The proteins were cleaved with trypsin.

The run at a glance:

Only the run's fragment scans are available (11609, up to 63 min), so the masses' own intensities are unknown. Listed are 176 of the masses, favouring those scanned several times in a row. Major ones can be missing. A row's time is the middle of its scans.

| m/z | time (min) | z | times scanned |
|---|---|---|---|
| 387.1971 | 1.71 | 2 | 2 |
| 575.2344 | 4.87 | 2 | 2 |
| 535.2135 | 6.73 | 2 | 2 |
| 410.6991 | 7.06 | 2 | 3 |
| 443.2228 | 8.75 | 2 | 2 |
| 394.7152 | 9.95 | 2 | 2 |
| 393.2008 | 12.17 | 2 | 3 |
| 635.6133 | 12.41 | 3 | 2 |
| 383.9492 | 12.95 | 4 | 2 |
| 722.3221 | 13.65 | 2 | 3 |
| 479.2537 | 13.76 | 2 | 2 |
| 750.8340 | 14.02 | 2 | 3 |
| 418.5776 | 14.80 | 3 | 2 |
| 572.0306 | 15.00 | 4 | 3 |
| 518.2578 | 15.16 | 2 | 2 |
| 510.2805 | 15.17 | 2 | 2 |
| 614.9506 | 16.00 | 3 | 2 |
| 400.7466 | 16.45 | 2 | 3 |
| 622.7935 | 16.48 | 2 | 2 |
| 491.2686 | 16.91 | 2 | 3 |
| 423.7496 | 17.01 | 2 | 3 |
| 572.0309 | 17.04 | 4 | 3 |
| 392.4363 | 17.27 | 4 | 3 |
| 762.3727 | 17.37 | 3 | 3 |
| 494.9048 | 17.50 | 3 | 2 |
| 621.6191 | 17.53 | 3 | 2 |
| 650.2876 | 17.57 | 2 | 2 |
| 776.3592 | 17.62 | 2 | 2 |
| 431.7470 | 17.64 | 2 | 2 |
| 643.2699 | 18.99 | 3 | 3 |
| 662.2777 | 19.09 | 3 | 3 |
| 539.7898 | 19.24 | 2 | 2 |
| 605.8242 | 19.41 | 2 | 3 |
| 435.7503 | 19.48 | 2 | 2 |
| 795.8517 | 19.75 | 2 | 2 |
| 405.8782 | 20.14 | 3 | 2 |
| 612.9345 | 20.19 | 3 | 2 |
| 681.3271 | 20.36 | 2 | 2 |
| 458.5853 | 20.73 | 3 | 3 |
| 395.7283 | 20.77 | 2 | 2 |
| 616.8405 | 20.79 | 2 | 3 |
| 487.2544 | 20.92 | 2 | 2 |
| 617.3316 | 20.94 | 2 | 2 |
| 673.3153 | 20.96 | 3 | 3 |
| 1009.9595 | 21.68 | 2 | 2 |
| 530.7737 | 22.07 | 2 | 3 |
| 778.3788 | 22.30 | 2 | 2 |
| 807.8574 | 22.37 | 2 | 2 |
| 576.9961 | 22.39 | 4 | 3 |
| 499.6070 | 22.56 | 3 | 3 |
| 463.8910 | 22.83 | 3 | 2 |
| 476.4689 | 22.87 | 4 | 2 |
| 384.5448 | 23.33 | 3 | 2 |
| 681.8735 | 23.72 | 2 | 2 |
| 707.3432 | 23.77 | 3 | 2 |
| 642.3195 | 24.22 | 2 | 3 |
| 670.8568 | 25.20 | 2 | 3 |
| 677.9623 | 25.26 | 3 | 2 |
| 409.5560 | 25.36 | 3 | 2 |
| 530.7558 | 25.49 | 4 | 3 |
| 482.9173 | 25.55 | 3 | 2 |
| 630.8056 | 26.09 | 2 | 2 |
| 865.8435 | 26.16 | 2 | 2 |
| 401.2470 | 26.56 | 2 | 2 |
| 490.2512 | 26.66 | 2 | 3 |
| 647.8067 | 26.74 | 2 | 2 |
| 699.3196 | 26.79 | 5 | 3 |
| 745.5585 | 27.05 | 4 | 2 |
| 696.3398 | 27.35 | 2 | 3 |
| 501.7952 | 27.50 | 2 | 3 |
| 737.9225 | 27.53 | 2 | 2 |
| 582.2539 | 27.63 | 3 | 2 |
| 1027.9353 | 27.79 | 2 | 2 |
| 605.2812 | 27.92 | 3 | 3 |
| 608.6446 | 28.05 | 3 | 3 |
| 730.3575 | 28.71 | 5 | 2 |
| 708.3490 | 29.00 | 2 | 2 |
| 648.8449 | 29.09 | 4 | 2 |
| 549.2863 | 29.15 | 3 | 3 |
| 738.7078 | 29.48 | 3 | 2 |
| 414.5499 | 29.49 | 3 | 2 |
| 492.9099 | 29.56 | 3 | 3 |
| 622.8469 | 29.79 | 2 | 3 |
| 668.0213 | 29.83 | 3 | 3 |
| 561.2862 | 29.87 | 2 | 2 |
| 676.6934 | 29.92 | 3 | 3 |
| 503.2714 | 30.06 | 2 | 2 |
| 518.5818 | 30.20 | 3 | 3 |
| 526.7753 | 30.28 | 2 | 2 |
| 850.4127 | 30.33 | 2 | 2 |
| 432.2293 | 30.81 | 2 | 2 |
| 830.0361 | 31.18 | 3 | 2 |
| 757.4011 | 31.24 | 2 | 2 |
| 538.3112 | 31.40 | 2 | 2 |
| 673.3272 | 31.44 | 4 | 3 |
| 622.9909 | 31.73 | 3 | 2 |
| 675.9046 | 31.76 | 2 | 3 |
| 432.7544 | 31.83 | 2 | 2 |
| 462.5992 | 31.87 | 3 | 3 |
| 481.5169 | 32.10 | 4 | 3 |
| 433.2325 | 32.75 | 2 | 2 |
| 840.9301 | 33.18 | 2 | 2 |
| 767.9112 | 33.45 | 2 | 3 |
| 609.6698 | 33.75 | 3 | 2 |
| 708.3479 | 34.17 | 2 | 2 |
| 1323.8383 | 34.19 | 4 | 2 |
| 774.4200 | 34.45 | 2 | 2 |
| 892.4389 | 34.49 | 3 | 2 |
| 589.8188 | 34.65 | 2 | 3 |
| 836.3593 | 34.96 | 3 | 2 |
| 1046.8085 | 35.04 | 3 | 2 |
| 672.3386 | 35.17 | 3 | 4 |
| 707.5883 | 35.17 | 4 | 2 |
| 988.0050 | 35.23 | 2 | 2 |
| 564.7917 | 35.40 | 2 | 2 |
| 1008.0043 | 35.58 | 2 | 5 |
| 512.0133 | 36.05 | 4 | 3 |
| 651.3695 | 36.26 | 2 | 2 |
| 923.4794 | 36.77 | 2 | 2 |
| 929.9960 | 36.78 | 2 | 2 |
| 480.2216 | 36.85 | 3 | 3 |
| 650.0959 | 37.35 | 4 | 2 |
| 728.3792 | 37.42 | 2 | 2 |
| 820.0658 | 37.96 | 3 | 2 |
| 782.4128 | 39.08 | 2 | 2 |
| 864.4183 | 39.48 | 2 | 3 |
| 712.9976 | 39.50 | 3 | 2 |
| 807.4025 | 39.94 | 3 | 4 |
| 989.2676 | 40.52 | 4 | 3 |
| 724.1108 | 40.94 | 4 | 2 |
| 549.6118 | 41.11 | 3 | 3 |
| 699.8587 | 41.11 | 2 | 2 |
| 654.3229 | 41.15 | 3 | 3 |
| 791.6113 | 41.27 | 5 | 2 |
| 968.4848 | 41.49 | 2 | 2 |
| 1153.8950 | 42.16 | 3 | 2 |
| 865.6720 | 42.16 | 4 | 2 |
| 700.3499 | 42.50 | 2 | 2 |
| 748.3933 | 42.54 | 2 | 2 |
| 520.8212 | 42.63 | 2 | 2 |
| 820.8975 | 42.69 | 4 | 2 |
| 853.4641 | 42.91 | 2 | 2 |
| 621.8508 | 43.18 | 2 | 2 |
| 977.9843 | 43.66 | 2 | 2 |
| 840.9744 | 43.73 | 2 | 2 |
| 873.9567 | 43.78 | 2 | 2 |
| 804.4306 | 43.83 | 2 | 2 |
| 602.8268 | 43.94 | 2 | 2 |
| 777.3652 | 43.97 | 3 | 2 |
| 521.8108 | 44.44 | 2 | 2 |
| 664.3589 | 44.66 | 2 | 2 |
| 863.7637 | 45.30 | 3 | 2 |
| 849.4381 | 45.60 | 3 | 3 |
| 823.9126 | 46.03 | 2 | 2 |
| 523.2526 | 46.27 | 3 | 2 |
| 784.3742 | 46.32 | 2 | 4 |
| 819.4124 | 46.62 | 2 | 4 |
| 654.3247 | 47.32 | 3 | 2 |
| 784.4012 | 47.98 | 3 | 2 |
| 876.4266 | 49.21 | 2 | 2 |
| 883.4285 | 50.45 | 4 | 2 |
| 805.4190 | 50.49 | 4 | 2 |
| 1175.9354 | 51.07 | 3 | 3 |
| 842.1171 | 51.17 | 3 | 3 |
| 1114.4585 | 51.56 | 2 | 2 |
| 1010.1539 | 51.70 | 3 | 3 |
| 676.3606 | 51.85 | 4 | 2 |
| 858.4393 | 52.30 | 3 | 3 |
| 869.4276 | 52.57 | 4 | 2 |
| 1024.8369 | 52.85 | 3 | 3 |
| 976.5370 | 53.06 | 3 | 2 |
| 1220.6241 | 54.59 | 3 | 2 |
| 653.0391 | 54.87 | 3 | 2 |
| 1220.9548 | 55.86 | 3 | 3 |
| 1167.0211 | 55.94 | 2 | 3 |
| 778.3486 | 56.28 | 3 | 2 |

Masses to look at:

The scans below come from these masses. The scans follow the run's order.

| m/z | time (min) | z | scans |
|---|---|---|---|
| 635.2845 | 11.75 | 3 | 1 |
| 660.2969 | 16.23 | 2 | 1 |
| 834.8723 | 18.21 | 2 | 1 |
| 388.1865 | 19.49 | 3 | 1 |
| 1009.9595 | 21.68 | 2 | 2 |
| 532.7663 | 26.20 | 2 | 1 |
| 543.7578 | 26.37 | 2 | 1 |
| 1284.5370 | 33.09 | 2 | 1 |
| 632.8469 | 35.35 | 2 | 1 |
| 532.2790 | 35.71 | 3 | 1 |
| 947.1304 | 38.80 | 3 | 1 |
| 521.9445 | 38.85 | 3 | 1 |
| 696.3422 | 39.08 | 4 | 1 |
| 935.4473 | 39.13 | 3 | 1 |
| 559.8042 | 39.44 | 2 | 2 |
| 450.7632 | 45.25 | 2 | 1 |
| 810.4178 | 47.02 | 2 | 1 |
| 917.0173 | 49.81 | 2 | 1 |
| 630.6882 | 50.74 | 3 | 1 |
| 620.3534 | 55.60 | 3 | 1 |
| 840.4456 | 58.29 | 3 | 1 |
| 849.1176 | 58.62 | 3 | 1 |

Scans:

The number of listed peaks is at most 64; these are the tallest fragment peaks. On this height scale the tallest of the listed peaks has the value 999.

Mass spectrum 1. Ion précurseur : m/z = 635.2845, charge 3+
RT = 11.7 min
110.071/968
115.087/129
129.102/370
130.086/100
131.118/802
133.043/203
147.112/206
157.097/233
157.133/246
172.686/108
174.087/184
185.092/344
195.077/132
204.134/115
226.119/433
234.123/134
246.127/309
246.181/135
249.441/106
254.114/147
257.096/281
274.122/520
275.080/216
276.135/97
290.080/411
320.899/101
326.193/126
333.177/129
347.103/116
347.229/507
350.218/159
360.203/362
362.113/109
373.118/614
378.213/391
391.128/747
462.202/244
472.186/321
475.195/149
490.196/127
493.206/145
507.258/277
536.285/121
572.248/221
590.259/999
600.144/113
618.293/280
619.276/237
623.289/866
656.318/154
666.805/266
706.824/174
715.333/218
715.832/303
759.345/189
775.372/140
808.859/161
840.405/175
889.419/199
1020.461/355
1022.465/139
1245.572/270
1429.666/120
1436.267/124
Assignment: LC[Carbamidomethyl]NSPSPQMNGKPC[Carbamidomethyl]EGK
P(correct): 0.99
Not ruled out: none
Matched peaks: 129.102 [y1-H2O], 130.086 [y1-NH3], 133.043 [Imm-C(cam)], 147.112 [y1], 204.134 [y2], 246.127 [a2], 274.122 [b2], 333.177 [y3], 347.103 [int. C[Carbamidomethyl]EG], 362.113 [int. C[Carbamidomethyl]NS], 475.195 [b4], 493.206 [y4], 572.248 [b5], 590.259 [y5], 623.289 [y11^2], 656.318 [int. PQMNGK], 666.805 [y12^2], 706.824 [y13-NH3^2], 715.333 [y13^2], 715.832 [y13^2 iso1], 775.372 [y7], 889.419 [y8], 1020.461 [y9], 1245.572 [y11], 1429.666 [y13]

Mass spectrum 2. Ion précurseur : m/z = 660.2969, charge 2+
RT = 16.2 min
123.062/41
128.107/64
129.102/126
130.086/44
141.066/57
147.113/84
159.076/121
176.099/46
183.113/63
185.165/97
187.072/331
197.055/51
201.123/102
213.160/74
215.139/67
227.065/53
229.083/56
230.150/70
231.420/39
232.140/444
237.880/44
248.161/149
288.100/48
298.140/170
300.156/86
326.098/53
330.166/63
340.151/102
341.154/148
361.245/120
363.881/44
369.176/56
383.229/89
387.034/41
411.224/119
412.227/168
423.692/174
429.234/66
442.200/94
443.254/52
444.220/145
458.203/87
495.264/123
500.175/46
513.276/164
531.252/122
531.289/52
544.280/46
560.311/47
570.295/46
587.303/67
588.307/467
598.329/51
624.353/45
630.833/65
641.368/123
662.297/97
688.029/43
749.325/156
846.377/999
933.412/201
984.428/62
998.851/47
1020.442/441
Assignment: GEISSPSMSPDGR
P(correct): 0.99
Not ruled out: none
Matched peaks: 159.076 [a2], 183.113 [int. IS-H2O], 187.072 [b2], 201.123 [int. IS], 232.140 [y2], 300.156 [b3], 330.166 [int. EIS], 369.176 [b4-H2O], 423.692 [y8^2], 444.220 [y4], 458.203 [y9-H2O^2], 531.252 [y5], 662.297 [y6], 749.325 [y7], 846.377 [y8], 933.412 [y9], 1020.442 [y10]

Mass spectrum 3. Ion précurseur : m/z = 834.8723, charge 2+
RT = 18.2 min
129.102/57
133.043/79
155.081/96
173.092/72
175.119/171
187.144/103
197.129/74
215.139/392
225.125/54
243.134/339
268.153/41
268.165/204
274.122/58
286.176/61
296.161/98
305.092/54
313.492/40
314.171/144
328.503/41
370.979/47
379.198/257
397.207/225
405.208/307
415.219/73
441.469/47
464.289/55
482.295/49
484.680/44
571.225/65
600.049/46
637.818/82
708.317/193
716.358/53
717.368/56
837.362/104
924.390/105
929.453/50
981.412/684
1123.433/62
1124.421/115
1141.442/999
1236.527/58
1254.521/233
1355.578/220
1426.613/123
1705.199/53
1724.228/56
Assignment: ELATLC[Carbamidomethyl]GSESTDTER
P(correct): 0.99
Not ruled out: none
Matched peaks: 133.043 [Imm-C(cam)], 155.081 [int. AT-H2O], 173.092 [int. AT], 175.119 [y1], 215.139 [a2], 225.125 [b2-H2O], 243.134 [b2], 274.122 [int. LC[Carbamidomethyl]], 286.176 [a3], 296.161 [b3-H2O], 305.092 [int. C[Carbamidomethyl]GS], 314.171 [b3], 397.207 [b4-H2O], 405.208 [y3], 415.219 [b4], 571.225 [y10^2], 708.317 [y6], 837.362 [y7], 924.390 [y8], 981.412 [y9], 1123.433 [y10-H2O], 1124.421 [y10-NH3], 1141.442 [y10], 1236.527 [y11-H2O], 1254.521 [y11], 1355.578 [y12], 1426.613 [y13]

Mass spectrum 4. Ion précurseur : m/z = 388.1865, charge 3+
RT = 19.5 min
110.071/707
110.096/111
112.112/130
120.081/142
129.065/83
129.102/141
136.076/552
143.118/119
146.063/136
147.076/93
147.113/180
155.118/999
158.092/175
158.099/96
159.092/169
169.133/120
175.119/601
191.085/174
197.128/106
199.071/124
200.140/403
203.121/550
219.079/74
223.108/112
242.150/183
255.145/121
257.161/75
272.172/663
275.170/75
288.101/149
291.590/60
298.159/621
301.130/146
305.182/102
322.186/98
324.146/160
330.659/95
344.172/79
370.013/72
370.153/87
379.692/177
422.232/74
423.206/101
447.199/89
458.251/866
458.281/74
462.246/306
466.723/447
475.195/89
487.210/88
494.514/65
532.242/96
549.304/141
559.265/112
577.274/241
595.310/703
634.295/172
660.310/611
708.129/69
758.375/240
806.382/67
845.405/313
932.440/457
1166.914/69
Assignment: VMSSYHWPR
P(correct): 0.99
Not ruled out: none
Matched peaks: 110.071 [Imm-H], 136.076 [Imm-Y], 158.092 [y1-NH3], 159.092 [Imm-W], 175.119 [y1], 191.085 [int. MS-CO], 203.121 [a2], 219.079 [int. MS], 255.145 [y2-NH3], 272.172 [y2], 298.159 [y4^2], 301.130 [int. YH], 324.146 [int. HW], 379.692 [y5^2], 423.206 [y6^2], 458.251 [y3], 466.723 [y7^2], 475.195 [int. SSYH], 487.210 [int. YHW], 532.242 [y8^2], 595.310 [y4], 758.375 [y5], 845.405 [y6], 932.440 [y7]

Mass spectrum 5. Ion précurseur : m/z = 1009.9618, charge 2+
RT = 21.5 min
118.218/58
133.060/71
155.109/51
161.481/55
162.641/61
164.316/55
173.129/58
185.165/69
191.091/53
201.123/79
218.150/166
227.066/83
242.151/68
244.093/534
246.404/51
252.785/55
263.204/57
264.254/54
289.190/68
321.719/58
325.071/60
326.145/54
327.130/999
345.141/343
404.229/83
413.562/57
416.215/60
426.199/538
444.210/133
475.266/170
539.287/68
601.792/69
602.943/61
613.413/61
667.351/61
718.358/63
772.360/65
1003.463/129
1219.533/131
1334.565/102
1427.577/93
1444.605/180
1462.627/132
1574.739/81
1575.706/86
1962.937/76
Assignment: DQTVIQN[Deamidated]TDGNNNEAWAK
P(correct): 0.90
Not ruled out: none
Matched peaks: 201.123 [y2-NH3], 218.150 [y2], 227.066 [b2-NH3], 242.151 [int. IQ], 244.093 [b2], 327.130 [b3-H2O], 345.141 [b3], 404.229 [y3], 416.215 [a4], 426.199 [b4-H2O], 444.210 [b4], 475.266 [y4], 539.287 [b5-H2O], 718.358 [y6], 1003.463 [y9], 1219.533 [y11], 1334.565 [y12], 1444.605 [y13-H2O], 1462.627 [y13], 1575.706 [y14]

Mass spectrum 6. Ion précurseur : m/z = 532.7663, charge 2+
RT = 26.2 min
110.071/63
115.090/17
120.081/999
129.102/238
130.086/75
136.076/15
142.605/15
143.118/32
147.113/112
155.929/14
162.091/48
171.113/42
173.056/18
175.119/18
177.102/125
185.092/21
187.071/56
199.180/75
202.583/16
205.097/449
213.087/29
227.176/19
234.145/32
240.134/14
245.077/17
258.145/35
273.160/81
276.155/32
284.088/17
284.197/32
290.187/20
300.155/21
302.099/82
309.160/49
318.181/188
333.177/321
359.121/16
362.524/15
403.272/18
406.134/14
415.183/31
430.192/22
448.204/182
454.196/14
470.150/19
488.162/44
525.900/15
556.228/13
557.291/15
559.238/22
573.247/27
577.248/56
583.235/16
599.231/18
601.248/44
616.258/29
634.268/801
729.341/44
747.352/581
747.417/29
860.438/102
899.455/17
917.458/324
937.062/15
Assignment: FGLLGEDGEK
P(correct): 0.99
Not ruled out: none
Matched peaks: 120.081 [Imm-F], 129.102 [y1-H2O], 130.086 [y1-NH3], 143.118 [int. GL-CO], 147.113 [y1], 171.113 [int. GL], 173.056 [int. DG], 177.102 [a2], 187.071 [int. GE], 199.180 [int. LL-CO], 205.097 [b2], 227.176 [int. LL], 245.077 [int. ED], 258.145 [y2-H2O], 276.155 [y2], 284.088 [int. GED-H2O], 284.197 [int. GLL], 290.187 [a3], 300.155 [int. LGE], 302.099 [int. GED], 318.181 [b3], 333.177 [y3], 359.121 [int. GEDG], 415.183 [int. LGED], 430.192 [y4-H2O], 448.204 [y4], 559.238 [y5-H2O], 577.248 [y5], 616.258 [y6-H2O], 634.268 [y6], 729.341 [y7-H2O], 747.352 [y7], 860.438 [y8], 899.455 [y9-H2O], 917.458 [y9]

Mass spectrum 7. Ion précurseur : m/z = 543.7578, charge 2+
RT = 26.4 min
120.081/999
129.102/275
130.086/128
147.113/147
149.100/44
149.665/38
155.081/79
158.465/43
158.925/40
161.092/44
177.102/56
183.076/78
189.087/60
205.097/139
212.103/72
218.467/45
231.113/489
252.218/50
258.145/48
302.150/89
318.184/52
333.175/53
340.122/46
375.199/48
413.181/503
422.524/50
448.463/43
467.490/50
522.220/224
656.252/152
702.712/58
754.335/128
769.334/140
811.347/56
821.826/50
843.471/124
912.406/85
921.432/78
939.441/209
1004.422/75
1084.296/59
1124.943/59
Relative to scan 6, the neutral mass is about 21.98 Da heavier. Recurring here: that scan's b2, b3, y1 and y3. Shifted by that mass: that scan's y6 to 656.252, y7 to 769.334, y9 to 939.441.
Assignment: FGLLGEDGEK and a sodium ion in place of a proton (+21.982 Da), position not fixed by the fragments
P(correct): 0.90
Not ruled out: none
Matched peaks: 120.081 [Imm-F], 129.102 [y1-H2O], 130.086 [y1-NH3], 147.113 [y1], 177.102 [a2], 205.097 [b2], 258.145 [y2-H2O], 318.184 [b3], 333.175 [y3], 656.252 [y6], 754.335 [b7], 769.334 [y7], 811.347 [b8], 921.432 [y9-H2O], 939.441 [y9]

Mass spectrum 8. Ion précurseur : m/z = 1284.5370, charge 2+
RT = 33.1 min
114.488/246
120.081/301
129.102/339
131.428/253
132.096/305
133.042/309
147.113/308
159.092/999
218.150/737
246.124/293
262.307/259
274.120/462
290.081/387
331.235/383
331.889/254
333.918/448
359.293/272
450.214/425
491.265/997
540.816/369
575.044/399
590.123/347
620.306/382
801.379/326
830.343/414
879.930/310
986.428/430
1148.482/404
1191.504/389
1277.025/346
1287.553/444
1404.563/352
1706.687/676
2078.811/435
Assignment: WSGFSGGAIEC[Carbamidomethyl]ETAENTEEC[Carbamidomethyl]IAK + a sodium ion in place of a proton (+21.982 Da) (site open)
P(correct): 0.40
Not ruled out: none
Matched peaks: 120.081 [Imm-F], 129.102 [y1-H2O], 133.042 [Imm-C(cam)], 147.113 [y1], 159.092 [Imm-W], 218.150 [y2], 246.124 [a2], 274.120 [b2], 290.081 [int. EC[Carbamidomethyl]], 331.235 [y3], 491.265 [y4], 620.306 [y5], 986.428 [y8], 1191.504 [y22^2], 1287.553 [y11]

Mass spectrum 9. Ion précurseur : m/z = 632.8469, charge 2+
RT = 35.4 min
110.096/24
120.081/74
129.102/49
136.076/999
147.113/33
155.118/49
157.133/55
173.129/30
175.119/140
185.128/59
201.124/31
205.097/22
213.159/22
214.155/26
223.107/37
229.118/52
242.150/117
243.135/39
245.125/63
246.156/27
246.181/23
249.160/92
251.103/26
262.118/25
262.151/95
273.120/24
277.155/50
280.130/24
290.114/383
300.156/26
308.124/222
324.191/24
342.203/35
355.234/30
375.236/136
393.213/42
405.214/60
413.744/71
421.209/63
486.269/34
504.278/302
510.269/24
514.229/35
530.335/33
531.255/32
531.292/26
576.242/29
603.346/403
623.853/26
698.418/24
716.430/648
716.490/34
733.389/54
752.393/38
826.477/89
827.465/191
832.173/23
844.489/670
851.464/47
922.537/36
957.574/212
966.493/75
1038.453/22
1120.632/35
Assignment: GSYLQLVEISR
P(correct): 0.99
Not ruled out: none
Matched peaks: 136.076 [Imm-Y], 173.129 [int. IS-CO], 175.119 [y1], 201.124 [int. IS], 213.159 [int. LV], 214.155 [int. LQ-CO], 223.107 [int. SY-CO], 229.118 [int. VE], 242.150 [int. LQ], 243.135 [int. EI], 245.125 [y2-NH3], 249.160 [int. YL-CO], 251.103 [int. SY], 262.151 [y2], 277.155 [int. YL], 280.130 [a3], 290.114 [b3-H2O], 308.124 [b3], 324.191 [int. LVE-H2O], 342.203 [int. LVE], 355.234 [int. LQL], 375.236 [y3], 393.213 [a4], 405.214 [int. YLQ], 413.744 [y7-H2O^2], 421.209 [b4], 486.269 [y4-H2O], 504.278 [y4], 531.255 [b5-H2O], 603.346 [y5], 698.418 [y6-H2O], 716.430 [y6], 826.477 [y7-H2O], 827.465 [y7-NH3], 844.489 [y7], 957.574 [y8], 1120.632 [y9]

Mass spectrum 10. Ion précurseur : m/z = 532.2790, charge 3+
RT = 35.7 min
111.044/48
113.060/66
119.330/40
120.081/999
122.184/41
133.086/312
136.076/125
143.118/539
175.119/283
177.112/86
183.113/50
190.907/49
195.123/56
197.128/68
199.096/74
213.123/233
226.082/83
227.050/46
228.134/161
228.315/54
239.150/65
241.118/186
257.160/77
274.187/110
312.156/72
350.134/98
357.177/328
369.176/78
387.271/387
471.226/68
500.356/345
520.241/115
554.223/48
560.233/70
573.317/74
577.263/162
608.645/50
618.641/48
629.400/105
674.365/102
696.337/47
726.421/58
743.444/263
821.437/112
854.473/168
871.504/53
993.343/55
Assignment: [Carbamidomethyl]-LGEYGFQNELIVR
P(correct): 0.75
Not ruled out: none
Matched peaks: 120.081 [Imm-F], 136.076 [Imm-Y], 143.118 [a1], 175.119 [y1], 228.134 [b2], 257.160 [y2-NH3], 274.187 [y2], 350.134 [int. GEY], 357.177 [b3], 387.271 [y3], 500.356 [y4], 520.241 [b4], 577.263 [b5], 629.400 [y5], 726.421 [y6-NH3], 743.444 [y6], 854.473 [y7-NH3], 871.504 [y7]

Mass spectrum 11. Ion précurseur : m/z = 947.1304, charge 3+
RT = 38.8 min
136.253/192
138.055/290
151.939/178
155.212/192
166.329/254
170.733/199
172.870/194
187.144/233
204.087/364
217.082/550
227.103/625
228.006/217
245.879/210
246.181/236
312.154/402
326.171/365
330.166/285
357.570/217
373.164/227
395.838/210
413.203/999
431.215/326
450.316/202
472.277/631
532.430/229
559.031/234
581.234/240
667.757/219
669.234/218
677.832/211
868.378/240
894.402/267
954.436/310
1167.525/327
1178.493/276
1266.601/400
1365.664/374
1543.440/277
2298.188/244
Assignment: DTLTISGTPEVTC[Carbamidomethyl]VVVDVGH[Carbamidomethyl]DDPEVK
P(correct): 0.15
Not ruled out: DTLTISGTPEVTC[Carbamidomethyl]VVVDVGHDD[Carbamidomethyl]PEVK (0.10); DTLTISGTPEVTC[Carbamidomethyl]VVVDVGHD[Carbamidomethyl]DPEVK (0.05); DTLTISGTPEVTC[Carbamidomethyl]VVVD[Carbamidomethyl]VGHDDPEVK (0.05)
The peaks do not settle the modification site.
Matched peaks for the first candidate: 217.082 [b2], 246.181 [y2], 312.154 [b3-H2O], 326.171 [int. PEV], 330.166 [b3], 413.203 [b4-H2O], 431.215 [b4], 472.277 [y4], 1167.525 [y10], 1266.601 [y11], 1365.664 [y12]

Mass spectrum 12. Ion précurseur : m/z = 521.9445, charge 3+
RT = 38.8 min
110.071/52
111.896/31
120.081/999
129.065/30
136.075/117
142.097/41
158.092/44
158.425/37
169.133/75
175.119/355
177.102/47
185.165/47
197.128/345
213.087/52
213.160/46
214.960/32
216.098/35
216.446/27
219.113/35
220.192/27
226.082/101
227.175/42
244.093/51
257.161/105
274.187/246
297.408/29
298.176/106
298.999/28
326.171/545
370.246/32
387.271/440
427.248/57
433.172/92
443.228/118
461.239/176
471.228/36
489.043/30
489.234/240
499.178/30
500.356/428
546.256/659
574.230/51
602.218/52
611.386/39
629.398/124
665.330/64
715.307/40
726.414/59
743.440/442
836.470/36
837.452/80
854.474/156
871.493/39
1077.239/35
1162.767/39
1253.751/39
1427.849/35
Assignment: [Delta:H(2)C(2)]-LGEYGFQNELIVR
P(correct): 0.90
Not ruled out: none
Matched peaks: 120.081 [Imm-F], 136.075 [Imm-Y], 158.092 [y1-NH3], 169.133 [a2], 175.119 [y1], 185.165 [int. IV-CO], 197.128 [b2], 213.160 [int. IV], 216.098 [int. NE-CO], 226.082 [int. NE-H2O], 227.175 [int. LI], 244.093 [int. NE], 257.161 [y2-NH3], 274.187 [y2], 298.176 [a3], 326.171 [b3], 370.246 [y3-NH3], 387.271 [y3], 427.248 [y7-H2O^2], 461.239 [a4], 471.228 [b4-H2O], 489.234 [b4], 500.356 [y4], 546.256 [b5], 611.386 [y5-H2O], 629.398 [y5], 726.414 [y6-NH3], 743.440 [y6], 854.474 [y7-NH3], 871.493 [y7]

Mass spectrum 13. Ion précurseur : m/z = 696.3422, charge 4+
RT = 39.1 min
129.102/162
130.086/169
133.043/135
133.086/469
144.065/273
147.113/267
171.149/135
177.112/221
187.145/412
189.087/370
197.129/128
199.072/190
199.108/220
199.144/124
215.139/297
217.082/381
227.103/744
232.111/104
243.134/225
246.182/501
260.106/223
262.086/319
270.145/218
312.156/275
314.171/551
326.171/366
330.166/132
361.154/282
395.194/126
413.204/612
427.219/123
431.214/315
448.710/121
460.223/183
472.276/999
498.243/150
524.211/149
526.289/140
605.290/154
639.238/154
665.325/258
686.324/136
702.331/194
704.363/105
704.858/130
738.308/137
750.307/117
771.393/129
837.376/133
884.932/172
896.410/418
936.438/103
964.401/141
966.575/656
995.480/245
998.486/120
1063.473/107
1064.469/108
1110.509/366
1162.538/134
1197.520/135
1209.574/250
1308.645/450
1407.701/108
Assignment: DTLTISGTPEVTC[Carbamidomethyl]VVVDVGHDDPEVK
P(correct): 0.99
Not ruled out: none
Matched peaks: 129.102 [y1-H2O], 130.086 [y1-NH3], 133.043 [Imm-C(cam)], 147.113 [y1], 171.149 [int. VV-CO], 187.145 [int. TL-CO], 189.087 [a2], 197.129 [int. TL-H2O], 199.072 [b2-H2O], 199.108 [int. TP], 199.144 [int. VV], 215.139 [int. TL], 217.082 [b2], 227.103 [int. PE], 232.111 [int. C[Carbamidomethyl]V-CO], 246.182 [y2], 260.106 [int. C[Carbamidomethyl]V], 262.086 [int. TC[Carbamidomethyl]], 312.156 [b3-H2O], 314.171 [int. VVD], 326.171 [int. PEV], 330.166 [b3], 361.154 [int. VTC[Carbamidomethyl]], 413.204 [b4-H2O], 427.219 [int. TPEV], 431.214 [b4], 448.710 [y8^2], 460.223 [int. VTC[Carbamidomethyl]V], 472.276 [y4], 498.243 [y9^2], 526.289 [b5-H2O], 605.290 [y11^2], 665.325 [y18^3], 702.331 [y6], 704.363 [y13^2], 704.858 [y13^2 iso1], 771.393 [b8-H2O], 896.410 [y8], 995.480 [y9], 1110.509 [y10], 1209.574 [y11], 1308.645 [y12], 1407.701 [y13]

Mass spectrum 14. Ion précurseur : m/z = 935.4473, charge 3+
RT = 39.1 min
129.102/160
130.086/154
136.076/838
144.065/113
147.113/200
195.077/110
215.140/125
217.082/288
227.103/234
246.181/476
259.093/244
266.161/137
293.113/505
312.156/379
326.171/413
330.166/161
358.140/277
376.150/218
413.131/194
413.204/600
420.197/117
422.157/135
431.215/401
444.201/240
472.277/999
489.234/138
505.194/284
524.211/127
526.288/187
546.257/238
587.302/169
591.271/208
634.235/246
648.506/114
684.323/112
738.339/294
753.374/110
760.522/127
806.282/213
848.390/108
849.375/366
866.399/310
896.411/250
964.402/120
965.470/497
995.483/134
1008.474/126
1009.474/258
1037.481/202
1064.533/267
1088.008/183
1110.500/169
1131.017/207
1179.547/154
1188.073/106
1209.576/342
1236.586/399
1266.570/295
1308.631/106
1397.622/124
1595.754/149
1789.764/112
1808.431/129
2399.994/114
Relative to scan 13, this peptide measures about 21.98 Da heavier. The peaks in common include scan 13's y1, y2, y4, y8, y9, y10, y11 and y12.
Assignment: DTLTISGTPEVTC[Carbamidomethyl]VVVDVGHDDPEVK with a sodium ion in place of a proton (+21.982 Da); the site is not settled
P(correct): 0.90
Not ruled out: none
Matched peaks: 129.102 [y1-H2O], 130.086 [y1-NH3], 147.113 [y1], 217.082 [b2], 246.181 [y2], 312.156 [b3-H2O], 326.171 [int. PEV], 330.166 [b3], 413.204 [b4-H2O], 420.197 [y7^2], 431.215 [b4], 472.277 [y4], 489.234 [y9-H2O^2], 526.288 [b5-H2O], 587.302 [y5], 684.323 [y6-H2O], 896.411 [y8], 995.483 [y9], 1008.474 [y18^2], 1037.481 [b10], 1110.500 [y10], 1131.017 [y21^2], 1209.576 [y11], 1308.631 [y12], 1397.622 [b13], 1595.754 [b15]

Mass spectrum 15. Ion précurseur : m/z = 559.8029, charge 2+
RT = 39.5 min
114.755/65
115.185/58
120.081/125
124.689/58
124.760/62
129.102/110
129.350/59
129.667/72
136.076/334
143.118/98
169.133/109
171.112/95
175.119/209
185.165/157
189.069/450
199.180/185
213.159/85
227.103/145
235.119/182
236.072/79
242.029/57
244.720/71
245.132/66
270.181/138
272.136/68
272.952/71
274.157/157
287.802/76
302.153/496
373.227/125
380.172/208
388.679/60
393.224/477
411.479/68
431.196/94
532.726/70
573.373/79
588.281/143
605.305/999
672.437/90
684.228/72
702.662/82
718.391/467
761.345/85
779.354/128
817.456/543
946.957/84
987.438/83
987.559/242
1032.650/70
Assignment: MGIVIPDFAR
P(correct): 0.99
Not ruled out: none
Matched peaks: 120.081 [Imm-F], 143.118 [int. GI-CO], 171.112 [int. GI], 175.119 [y1], 185.165 [int. IV-CO], 189.069 [b2], 213.159 [int. IV], 270.181 [int. GIV], 274.157 [a3], 302.153 [b3], 393.224 [y3], 431.196 [int. PDFA], 588.281 [y5-NH3], 605.305 [y5], 718.391 [y6], 817.456 [y7], 987.559 [y9]

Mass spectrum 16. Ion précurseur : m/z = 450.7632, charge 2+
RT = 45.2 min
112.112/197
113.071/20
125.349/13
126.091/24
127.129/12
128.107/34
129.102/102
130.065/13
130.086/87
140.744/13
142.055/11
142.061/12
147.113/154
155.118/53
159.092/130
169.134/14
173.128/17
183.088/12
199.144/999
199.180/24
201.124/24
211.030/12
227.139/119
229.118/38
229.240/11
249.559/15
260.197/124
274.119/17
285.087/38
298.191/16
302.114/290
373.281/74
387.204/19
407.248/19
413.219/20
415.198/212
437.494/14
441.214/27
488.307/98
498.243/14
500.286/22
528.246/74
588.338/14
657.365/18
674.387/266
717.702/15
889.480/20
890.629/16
Assignment: [Delta:H(2)C(2)]-SLWDLLK
P(correct): 0.80
Not ruled out: none
Matched peaks: 129.102 [y1-H2O], 130.086 [y1-NH3], 147.113 [y1], 159.092 [Imm-W], 199.144 [a2], 201.124 [int. DL-CO], 227.139 [b2], 229.118 [int. DL], 260.197 [y2], 274.119 [int. WD-CO], 302.114 [int. WD], 373.281 [y3], 413.219 [b3], 415.198 [int. LWD], 488.307 [y4], 528.246 [b4], 657.365 [y5-NH3], 674.387 [y5]

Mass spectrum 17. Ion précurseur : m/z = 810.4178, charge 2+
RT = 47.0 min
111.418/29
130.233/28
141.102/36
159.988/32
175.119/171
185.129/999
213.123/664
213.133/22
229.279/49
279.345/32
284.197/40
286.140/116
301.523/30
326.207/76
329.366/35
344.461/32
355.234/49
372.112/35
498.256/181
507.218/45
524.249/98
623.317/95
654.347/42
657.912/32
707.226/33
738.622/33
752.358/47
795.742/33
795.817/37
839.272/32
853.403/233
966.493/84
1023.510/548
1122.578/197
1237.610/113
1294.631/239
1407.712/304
Assignment: [Delta:H(2)C(2)]-SVLGDVGITEVFSDR
P(correct): 0.85
Not ruled out: none
Matched peaks: 175.119 [y1], 185.129 [a2], 213.123 [b2], 286.140 [int. LGD], 326.207 [b3], 498.256 [b5], 507.218 [y4-NH3], 524.249 [y4], 623.317 [y5], 654.347 [b7], 752.358 [y6], 853.403 [y7], 966.493 [y8], 1023.510 [y9], 1122.578 [y10], 1237.610 [y11], 1294.631 [y12], 1407.712 [y13]

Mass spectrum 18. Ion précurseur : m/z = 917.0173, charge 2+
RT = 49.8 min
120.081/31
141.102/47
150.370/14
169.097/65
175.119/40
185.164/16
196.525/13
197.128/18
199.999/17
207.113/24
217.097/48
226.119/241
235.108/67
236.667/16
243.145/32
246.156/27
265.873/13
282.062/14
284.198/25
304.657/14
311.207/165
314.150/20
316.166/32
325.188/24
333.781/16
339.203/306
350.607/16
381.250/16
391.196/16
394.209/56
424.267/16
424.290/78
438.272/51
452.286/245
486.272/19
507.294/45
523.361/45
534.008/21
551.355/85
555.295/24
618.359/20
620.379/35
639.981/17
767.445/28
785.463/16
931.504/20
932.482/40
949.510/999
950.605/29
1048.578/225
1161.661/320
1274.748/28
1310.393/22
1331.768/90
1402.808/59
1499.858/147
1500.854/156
Assignment: FSVPAGILVPSFGTLTAR
P(correct): 0.99
Not ruled out: none
Matched peaks: 120.081 [Imm-F], 141.102 [int. PA-CO], 169.097 [int. PA], 175.119 [y1], 197.128 [int. VP], 207.113 [a2], 217.097 [b2-H2O], 226.119 [int. PAG], 235.108 [b2], 246.156 [y2], 284.198 [int. GIL], 316.166 [b3-H2O], 325.188 [int. VPAG], 339.203 [int. PAGI], 452.286 [int. PAGIL], 551.355 [int. PAGILV], 618.359 [y6], 767.445 [b8-H2O], 785.463 [b8], 931.504 [y9-H2O], 932.482 [y9-NH3], 949.510 [y9], 1048.578 [y10], 1161.661 [y11], 1274.748 [y12], 1331.768 [y13], 1402.808 [y14], 1499.858 [y15], 1500.854 [y15 iso1]

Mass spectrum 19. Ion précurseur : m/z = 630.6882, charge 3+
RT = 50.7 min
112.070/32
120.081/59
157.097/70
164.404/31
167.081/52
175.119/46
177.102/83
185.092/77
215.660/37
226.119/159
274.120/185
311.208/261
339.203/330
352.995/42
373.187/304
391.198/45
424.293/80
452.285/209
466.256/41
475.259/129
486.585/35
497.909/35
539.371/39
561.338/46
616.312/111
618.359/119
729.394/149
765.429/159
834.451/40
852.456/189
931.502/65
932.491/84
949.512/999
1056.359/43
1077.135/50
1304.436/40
Relative to scan 18, the neutral mass is about 57.02 Da heavier. The peaks in common include that scan's y1, y6 and y9.
Assignment: [Carbamidomethyl]-FSVPAGILVPSFGTLTAR
P(correct): 0.75
Not ruled out: none
Matched peaks: 120.081 [Imm-F], 157.097 [int. PS-CO], 167.081 [int. PS-H2O], 175.119 [y1], 177.102 [a1], 185.092 [int. PS], 226.119 [int. PAG], 274.120 [b2-H2O], 339.203 [int. PAGI], 373.187 [b3-H2O], 391.198 [b3], 452.285 [int. PAGIL], 466.256 [y9-H2O^2], 475.259 [y9^2], 561.338 [y5], 616.312 [b6], 618.359 [y6], 729.394 [b7], 765.429 [y7], 834.451 [y8-H2O], 852.456 [y8], 931.502 [y9-H2O], 932.491 [y9-NH3], 949.512 [y9]

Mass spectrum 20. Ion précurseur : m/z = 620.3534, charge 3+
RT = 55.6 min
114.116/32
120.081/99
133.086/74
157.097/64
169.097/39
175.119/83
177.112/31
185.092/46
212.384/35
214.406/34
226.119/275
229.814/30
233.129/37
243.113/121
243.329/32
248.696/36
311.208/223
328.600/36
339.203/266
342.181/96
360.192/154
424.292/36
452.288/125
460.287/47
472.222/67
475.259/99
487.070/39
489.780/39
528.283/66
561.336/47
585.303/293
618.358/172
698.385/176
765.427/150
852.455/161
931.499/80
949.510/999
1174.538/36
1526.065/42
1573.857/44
Against scan 18, this peptide measures about 26.02 Da heavier. Recurring here: that scan's y1, y6 and y9.
Assignment: [Delta:H(2)C(2)]-FSVPAGILVPSFGTLTAR
P(correct): 0.90
Not ruled out: none
Matched peaks: 120.081 [Imm-F], 157.097 [int. PS-CO], 169.097 [int. PA], 175.119 [y1], 185.092 [int. PS], 226.119 [int. PAG], 233.129 [a2], 243.113 [b2-H2O], 339.203 [int. PAGI], 342.181 [b3-H2O], 360.192 [b3], 452.288 [int. PAGIL], 460.287 [y4], 475.259 [y9^2], 528.283 [b5], 561.336 [y5], 585.303 [b6], 618.358 [y6], 698.385 [b7], 765.427 [y7], 852.455 [y8], 931.499 [y9-H2O], 949.510 [y9]

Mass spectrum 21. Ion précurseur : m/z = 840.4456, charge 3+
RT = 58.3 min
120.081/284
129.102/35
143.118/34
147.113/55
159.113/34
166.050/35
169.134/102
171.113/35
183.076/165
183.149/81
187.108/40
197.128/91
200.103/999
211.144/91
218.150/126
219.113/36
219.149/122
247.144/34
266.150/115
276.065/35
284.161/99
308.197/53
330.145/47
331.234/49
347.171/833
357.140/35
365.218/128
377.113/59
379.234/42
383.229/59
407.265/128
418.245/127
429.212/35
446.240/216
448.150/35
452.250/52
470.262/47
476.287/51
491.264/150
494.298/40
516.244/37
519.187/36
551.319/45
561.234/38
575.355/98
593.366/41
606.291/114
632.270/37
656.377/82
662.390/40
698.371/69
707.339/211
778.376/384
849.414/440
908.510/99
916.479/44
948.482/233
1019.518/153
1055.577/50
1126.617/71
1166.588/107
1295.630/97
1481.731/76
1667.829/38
Assignment: AQFVPLPVSVSVEFAVAATDC[Carbamidomethyl]IAK
P(correct): 0.99
Not ruled out: none
Matched peaks: 120.081 [Imm-F], 129.102 [y1-H2O], 143.118 [int. AV-CO], 147.113 [y1], 159.113 [int. VS-CO], 169.134 [int. VP-CO], 171.113 [int. AV], 183.076 [b2-NH3], 183.149 [int. PL-CO], 187.108 [int. VS], 197.128 [int. VP], 200.103 [b2], 211.144 [int. PL], 218.150 [y2], 219.113 [int. FA], 219.149 [int. FV-CO], 247.144 [int. FV], 266.150 [int. PVS-H2O], 276.065 [int. DC[Carbamidomethyl]], 284.161 [int. PVS], 308.197 [int. PLP], 330.145 [b3-NH3], 331.234 [y3], 347.171 [b3], 377.113 [int. TDC[Carbamidomethyl]], 383.229 [int. PVSV], 407.265 [int. VPLP], 418.245 [a4], 429.212 [b4-NH3], 446.240 [b4], 448.150 [int. ATDC[Carbamidomethyl]], 470.262 [int. PVSVS], 491.264 [y4], 494.298 [int. PLPVS], 593.366 [int. PLPVSV], 606.291 [y5], 656.377 [b6], 707.339 [y6], 778.376 [y7], 849.414 [y8], 948.482 [y9], 1019.518 [y10], 1166.588 [y11], 1295.630 [y12], 1481.731 [y14], 1667.829 [y16]

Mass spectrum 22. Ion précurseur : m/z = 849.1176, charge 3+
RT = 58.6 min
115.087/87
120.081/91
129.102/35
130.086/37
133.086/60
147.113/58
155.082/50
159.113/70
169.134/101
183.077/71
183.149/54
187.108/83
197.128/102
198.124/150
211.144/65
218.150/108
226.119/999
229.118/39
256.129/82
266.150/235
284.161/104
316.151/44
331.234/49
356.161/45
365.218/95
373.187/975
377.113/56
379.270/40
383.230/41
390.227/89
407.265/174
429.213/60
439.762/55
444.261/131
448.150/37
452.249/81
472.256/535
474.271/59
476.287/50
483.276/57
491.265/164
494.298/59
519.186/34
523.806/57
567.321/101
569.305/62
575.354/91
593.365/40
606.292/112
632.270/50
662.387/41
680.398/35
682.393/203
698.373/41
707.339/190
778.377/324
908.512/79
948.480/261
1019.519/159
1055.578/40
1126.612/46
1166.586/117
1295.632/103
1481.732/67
Compared with scan 21, the neutral mass is about 26.02 Da heavier. Recurring here: that scan's y5, y6, y7, y9, y10, y11, y12 and y14. Moved by the same mass: that scan's b2 to 226.119, b3 to 373.187, b4 to 472.256, b6 to 682.393.
Assignment: [Delta:H(2)C(2)]-AQFVPLPVSVSVEFAVAATDC[Carbamidomethyl]IAK
P(correct): 0.90
Not ruled out: none
Matched peaks: 120.081 [Imm-F], 129.102 [y1-H2O], 130.086 [y1-NH3], 147.113 [y1], 159.113 [int. VS-CO], 169.134 [int. VP-CO], 183.149 [int. PL-CO], 187.108 [int. VS], 197.128 [int. VP], 198.124 [a2], 211.144 [int. PL], 218.150 [y2], 226.119 [b2], 229.118 [int. VE], 266.150 [int. PVS-H2O], 284.161 [int. PVS], 316.151 [int. SVE], 331.234 [y3], 356.161 [b3-NH3], 373.187 [b3], 377.113 [int. TDC[Carbamidomethyl]], 383.230 [int. PVSV], 407.265 [int. VPLP], 444.261 [a4], 448.150 [int. ATDC[Carbamidomethyl]], 472.256 [b4], 491.265 [y4], 494.298 [int. PLPVS], 569.305 [b5], 593.365 [int. PLPVSV], 606.292 [y5], 682.393 [b6], 707.339 [y6], 778.377 [y7], 948.480 [y9], 1019.519 [y10], 1166.586 [y11], 1295.632 [y12], 1481.732 [y14]

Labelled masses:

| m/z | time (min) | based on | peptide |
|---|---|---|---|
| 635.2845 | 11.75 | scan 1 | LC[Carbamidomethyl]NSPSPQMNGKPC[Carbamidomethyl]EGK |
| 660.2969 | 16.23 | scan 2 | GEISSPSMSPDGR |
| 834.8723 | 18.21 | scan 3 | ELATLC[Carbamidomethyl]GSESTDTER |
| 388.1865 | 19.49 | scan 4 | VMSSYHWPR |
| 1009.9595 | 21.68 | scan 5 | DQTVIQN[Deamidated]TDGNNNEAWAK |
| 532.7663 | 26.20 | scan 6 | FGLLGEDGEK |
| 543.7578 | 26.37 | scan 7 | FGLLGEDGEK, carrying a sodium ion in place of a proton (+21.982 Da) at an undetermined site |
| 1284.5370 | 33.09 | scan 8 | WSGFSGGAIEC[Carbamidomethyl]ETAENTEEC[Carbamidomethyl]IAK plus a sodium ion in place of a proton (+21.982 Da), site not determined (only a guess) |
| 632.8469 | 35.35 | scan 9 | GSYLQLVEISR |
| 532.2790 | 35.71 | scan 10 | [Carbamidomethyl]-LGEYGFQNELIVR (uncertain) |
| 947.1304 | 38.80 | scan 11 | DTLTISGTPEVTC[Carbamidomethyl]VVVDVGH[Carbamidomethyl]DDPEVK (only a guess) |
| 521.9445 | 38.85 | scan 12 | [Delta:H(2)C(2)]-LGEYGFQNELIVR |
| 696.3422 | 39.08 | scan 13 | DTLTISGTPEVTC[Carbamidomethyl]VVVDVGHDDPEVK |
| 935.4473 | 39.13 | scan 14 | DTLTISGTPEVTC[Carbamidomethyl]VVVDVGHDDPEVK + a sodium ion in place of a proton (+21.982 Da) (site open) |
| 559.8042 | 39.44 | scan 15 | MGIVIPDFAR |
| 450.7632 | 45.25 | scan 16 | [Delta:H(2)C(2)]-SLWDLLK (uncertain) |
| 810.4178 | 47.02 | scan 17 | [Delta:H(2)C(2)]-SVLGDVGITEVFSDR |
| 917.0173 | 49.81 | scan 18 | FSVPAGILVPSFGTLTAR |
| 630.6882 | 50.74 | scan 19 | [Carbamidomethyl]-FSVPAGILVPSFGTLTAR (uncertain) |
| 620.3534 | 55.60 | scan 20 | [Delta:H(2)C(2)]-FSVPAGILVPSFGTLTAR |
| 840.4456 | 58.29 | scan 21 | AQFVPLPVSVSVEFAVAATDC[Carbamidomethyl]IAK |
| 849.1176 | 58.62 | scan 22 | [Delta:H(2)C(2)]-AQFVPLPVSVSVEFAVAATDC[Carbamidomethyl]IAK |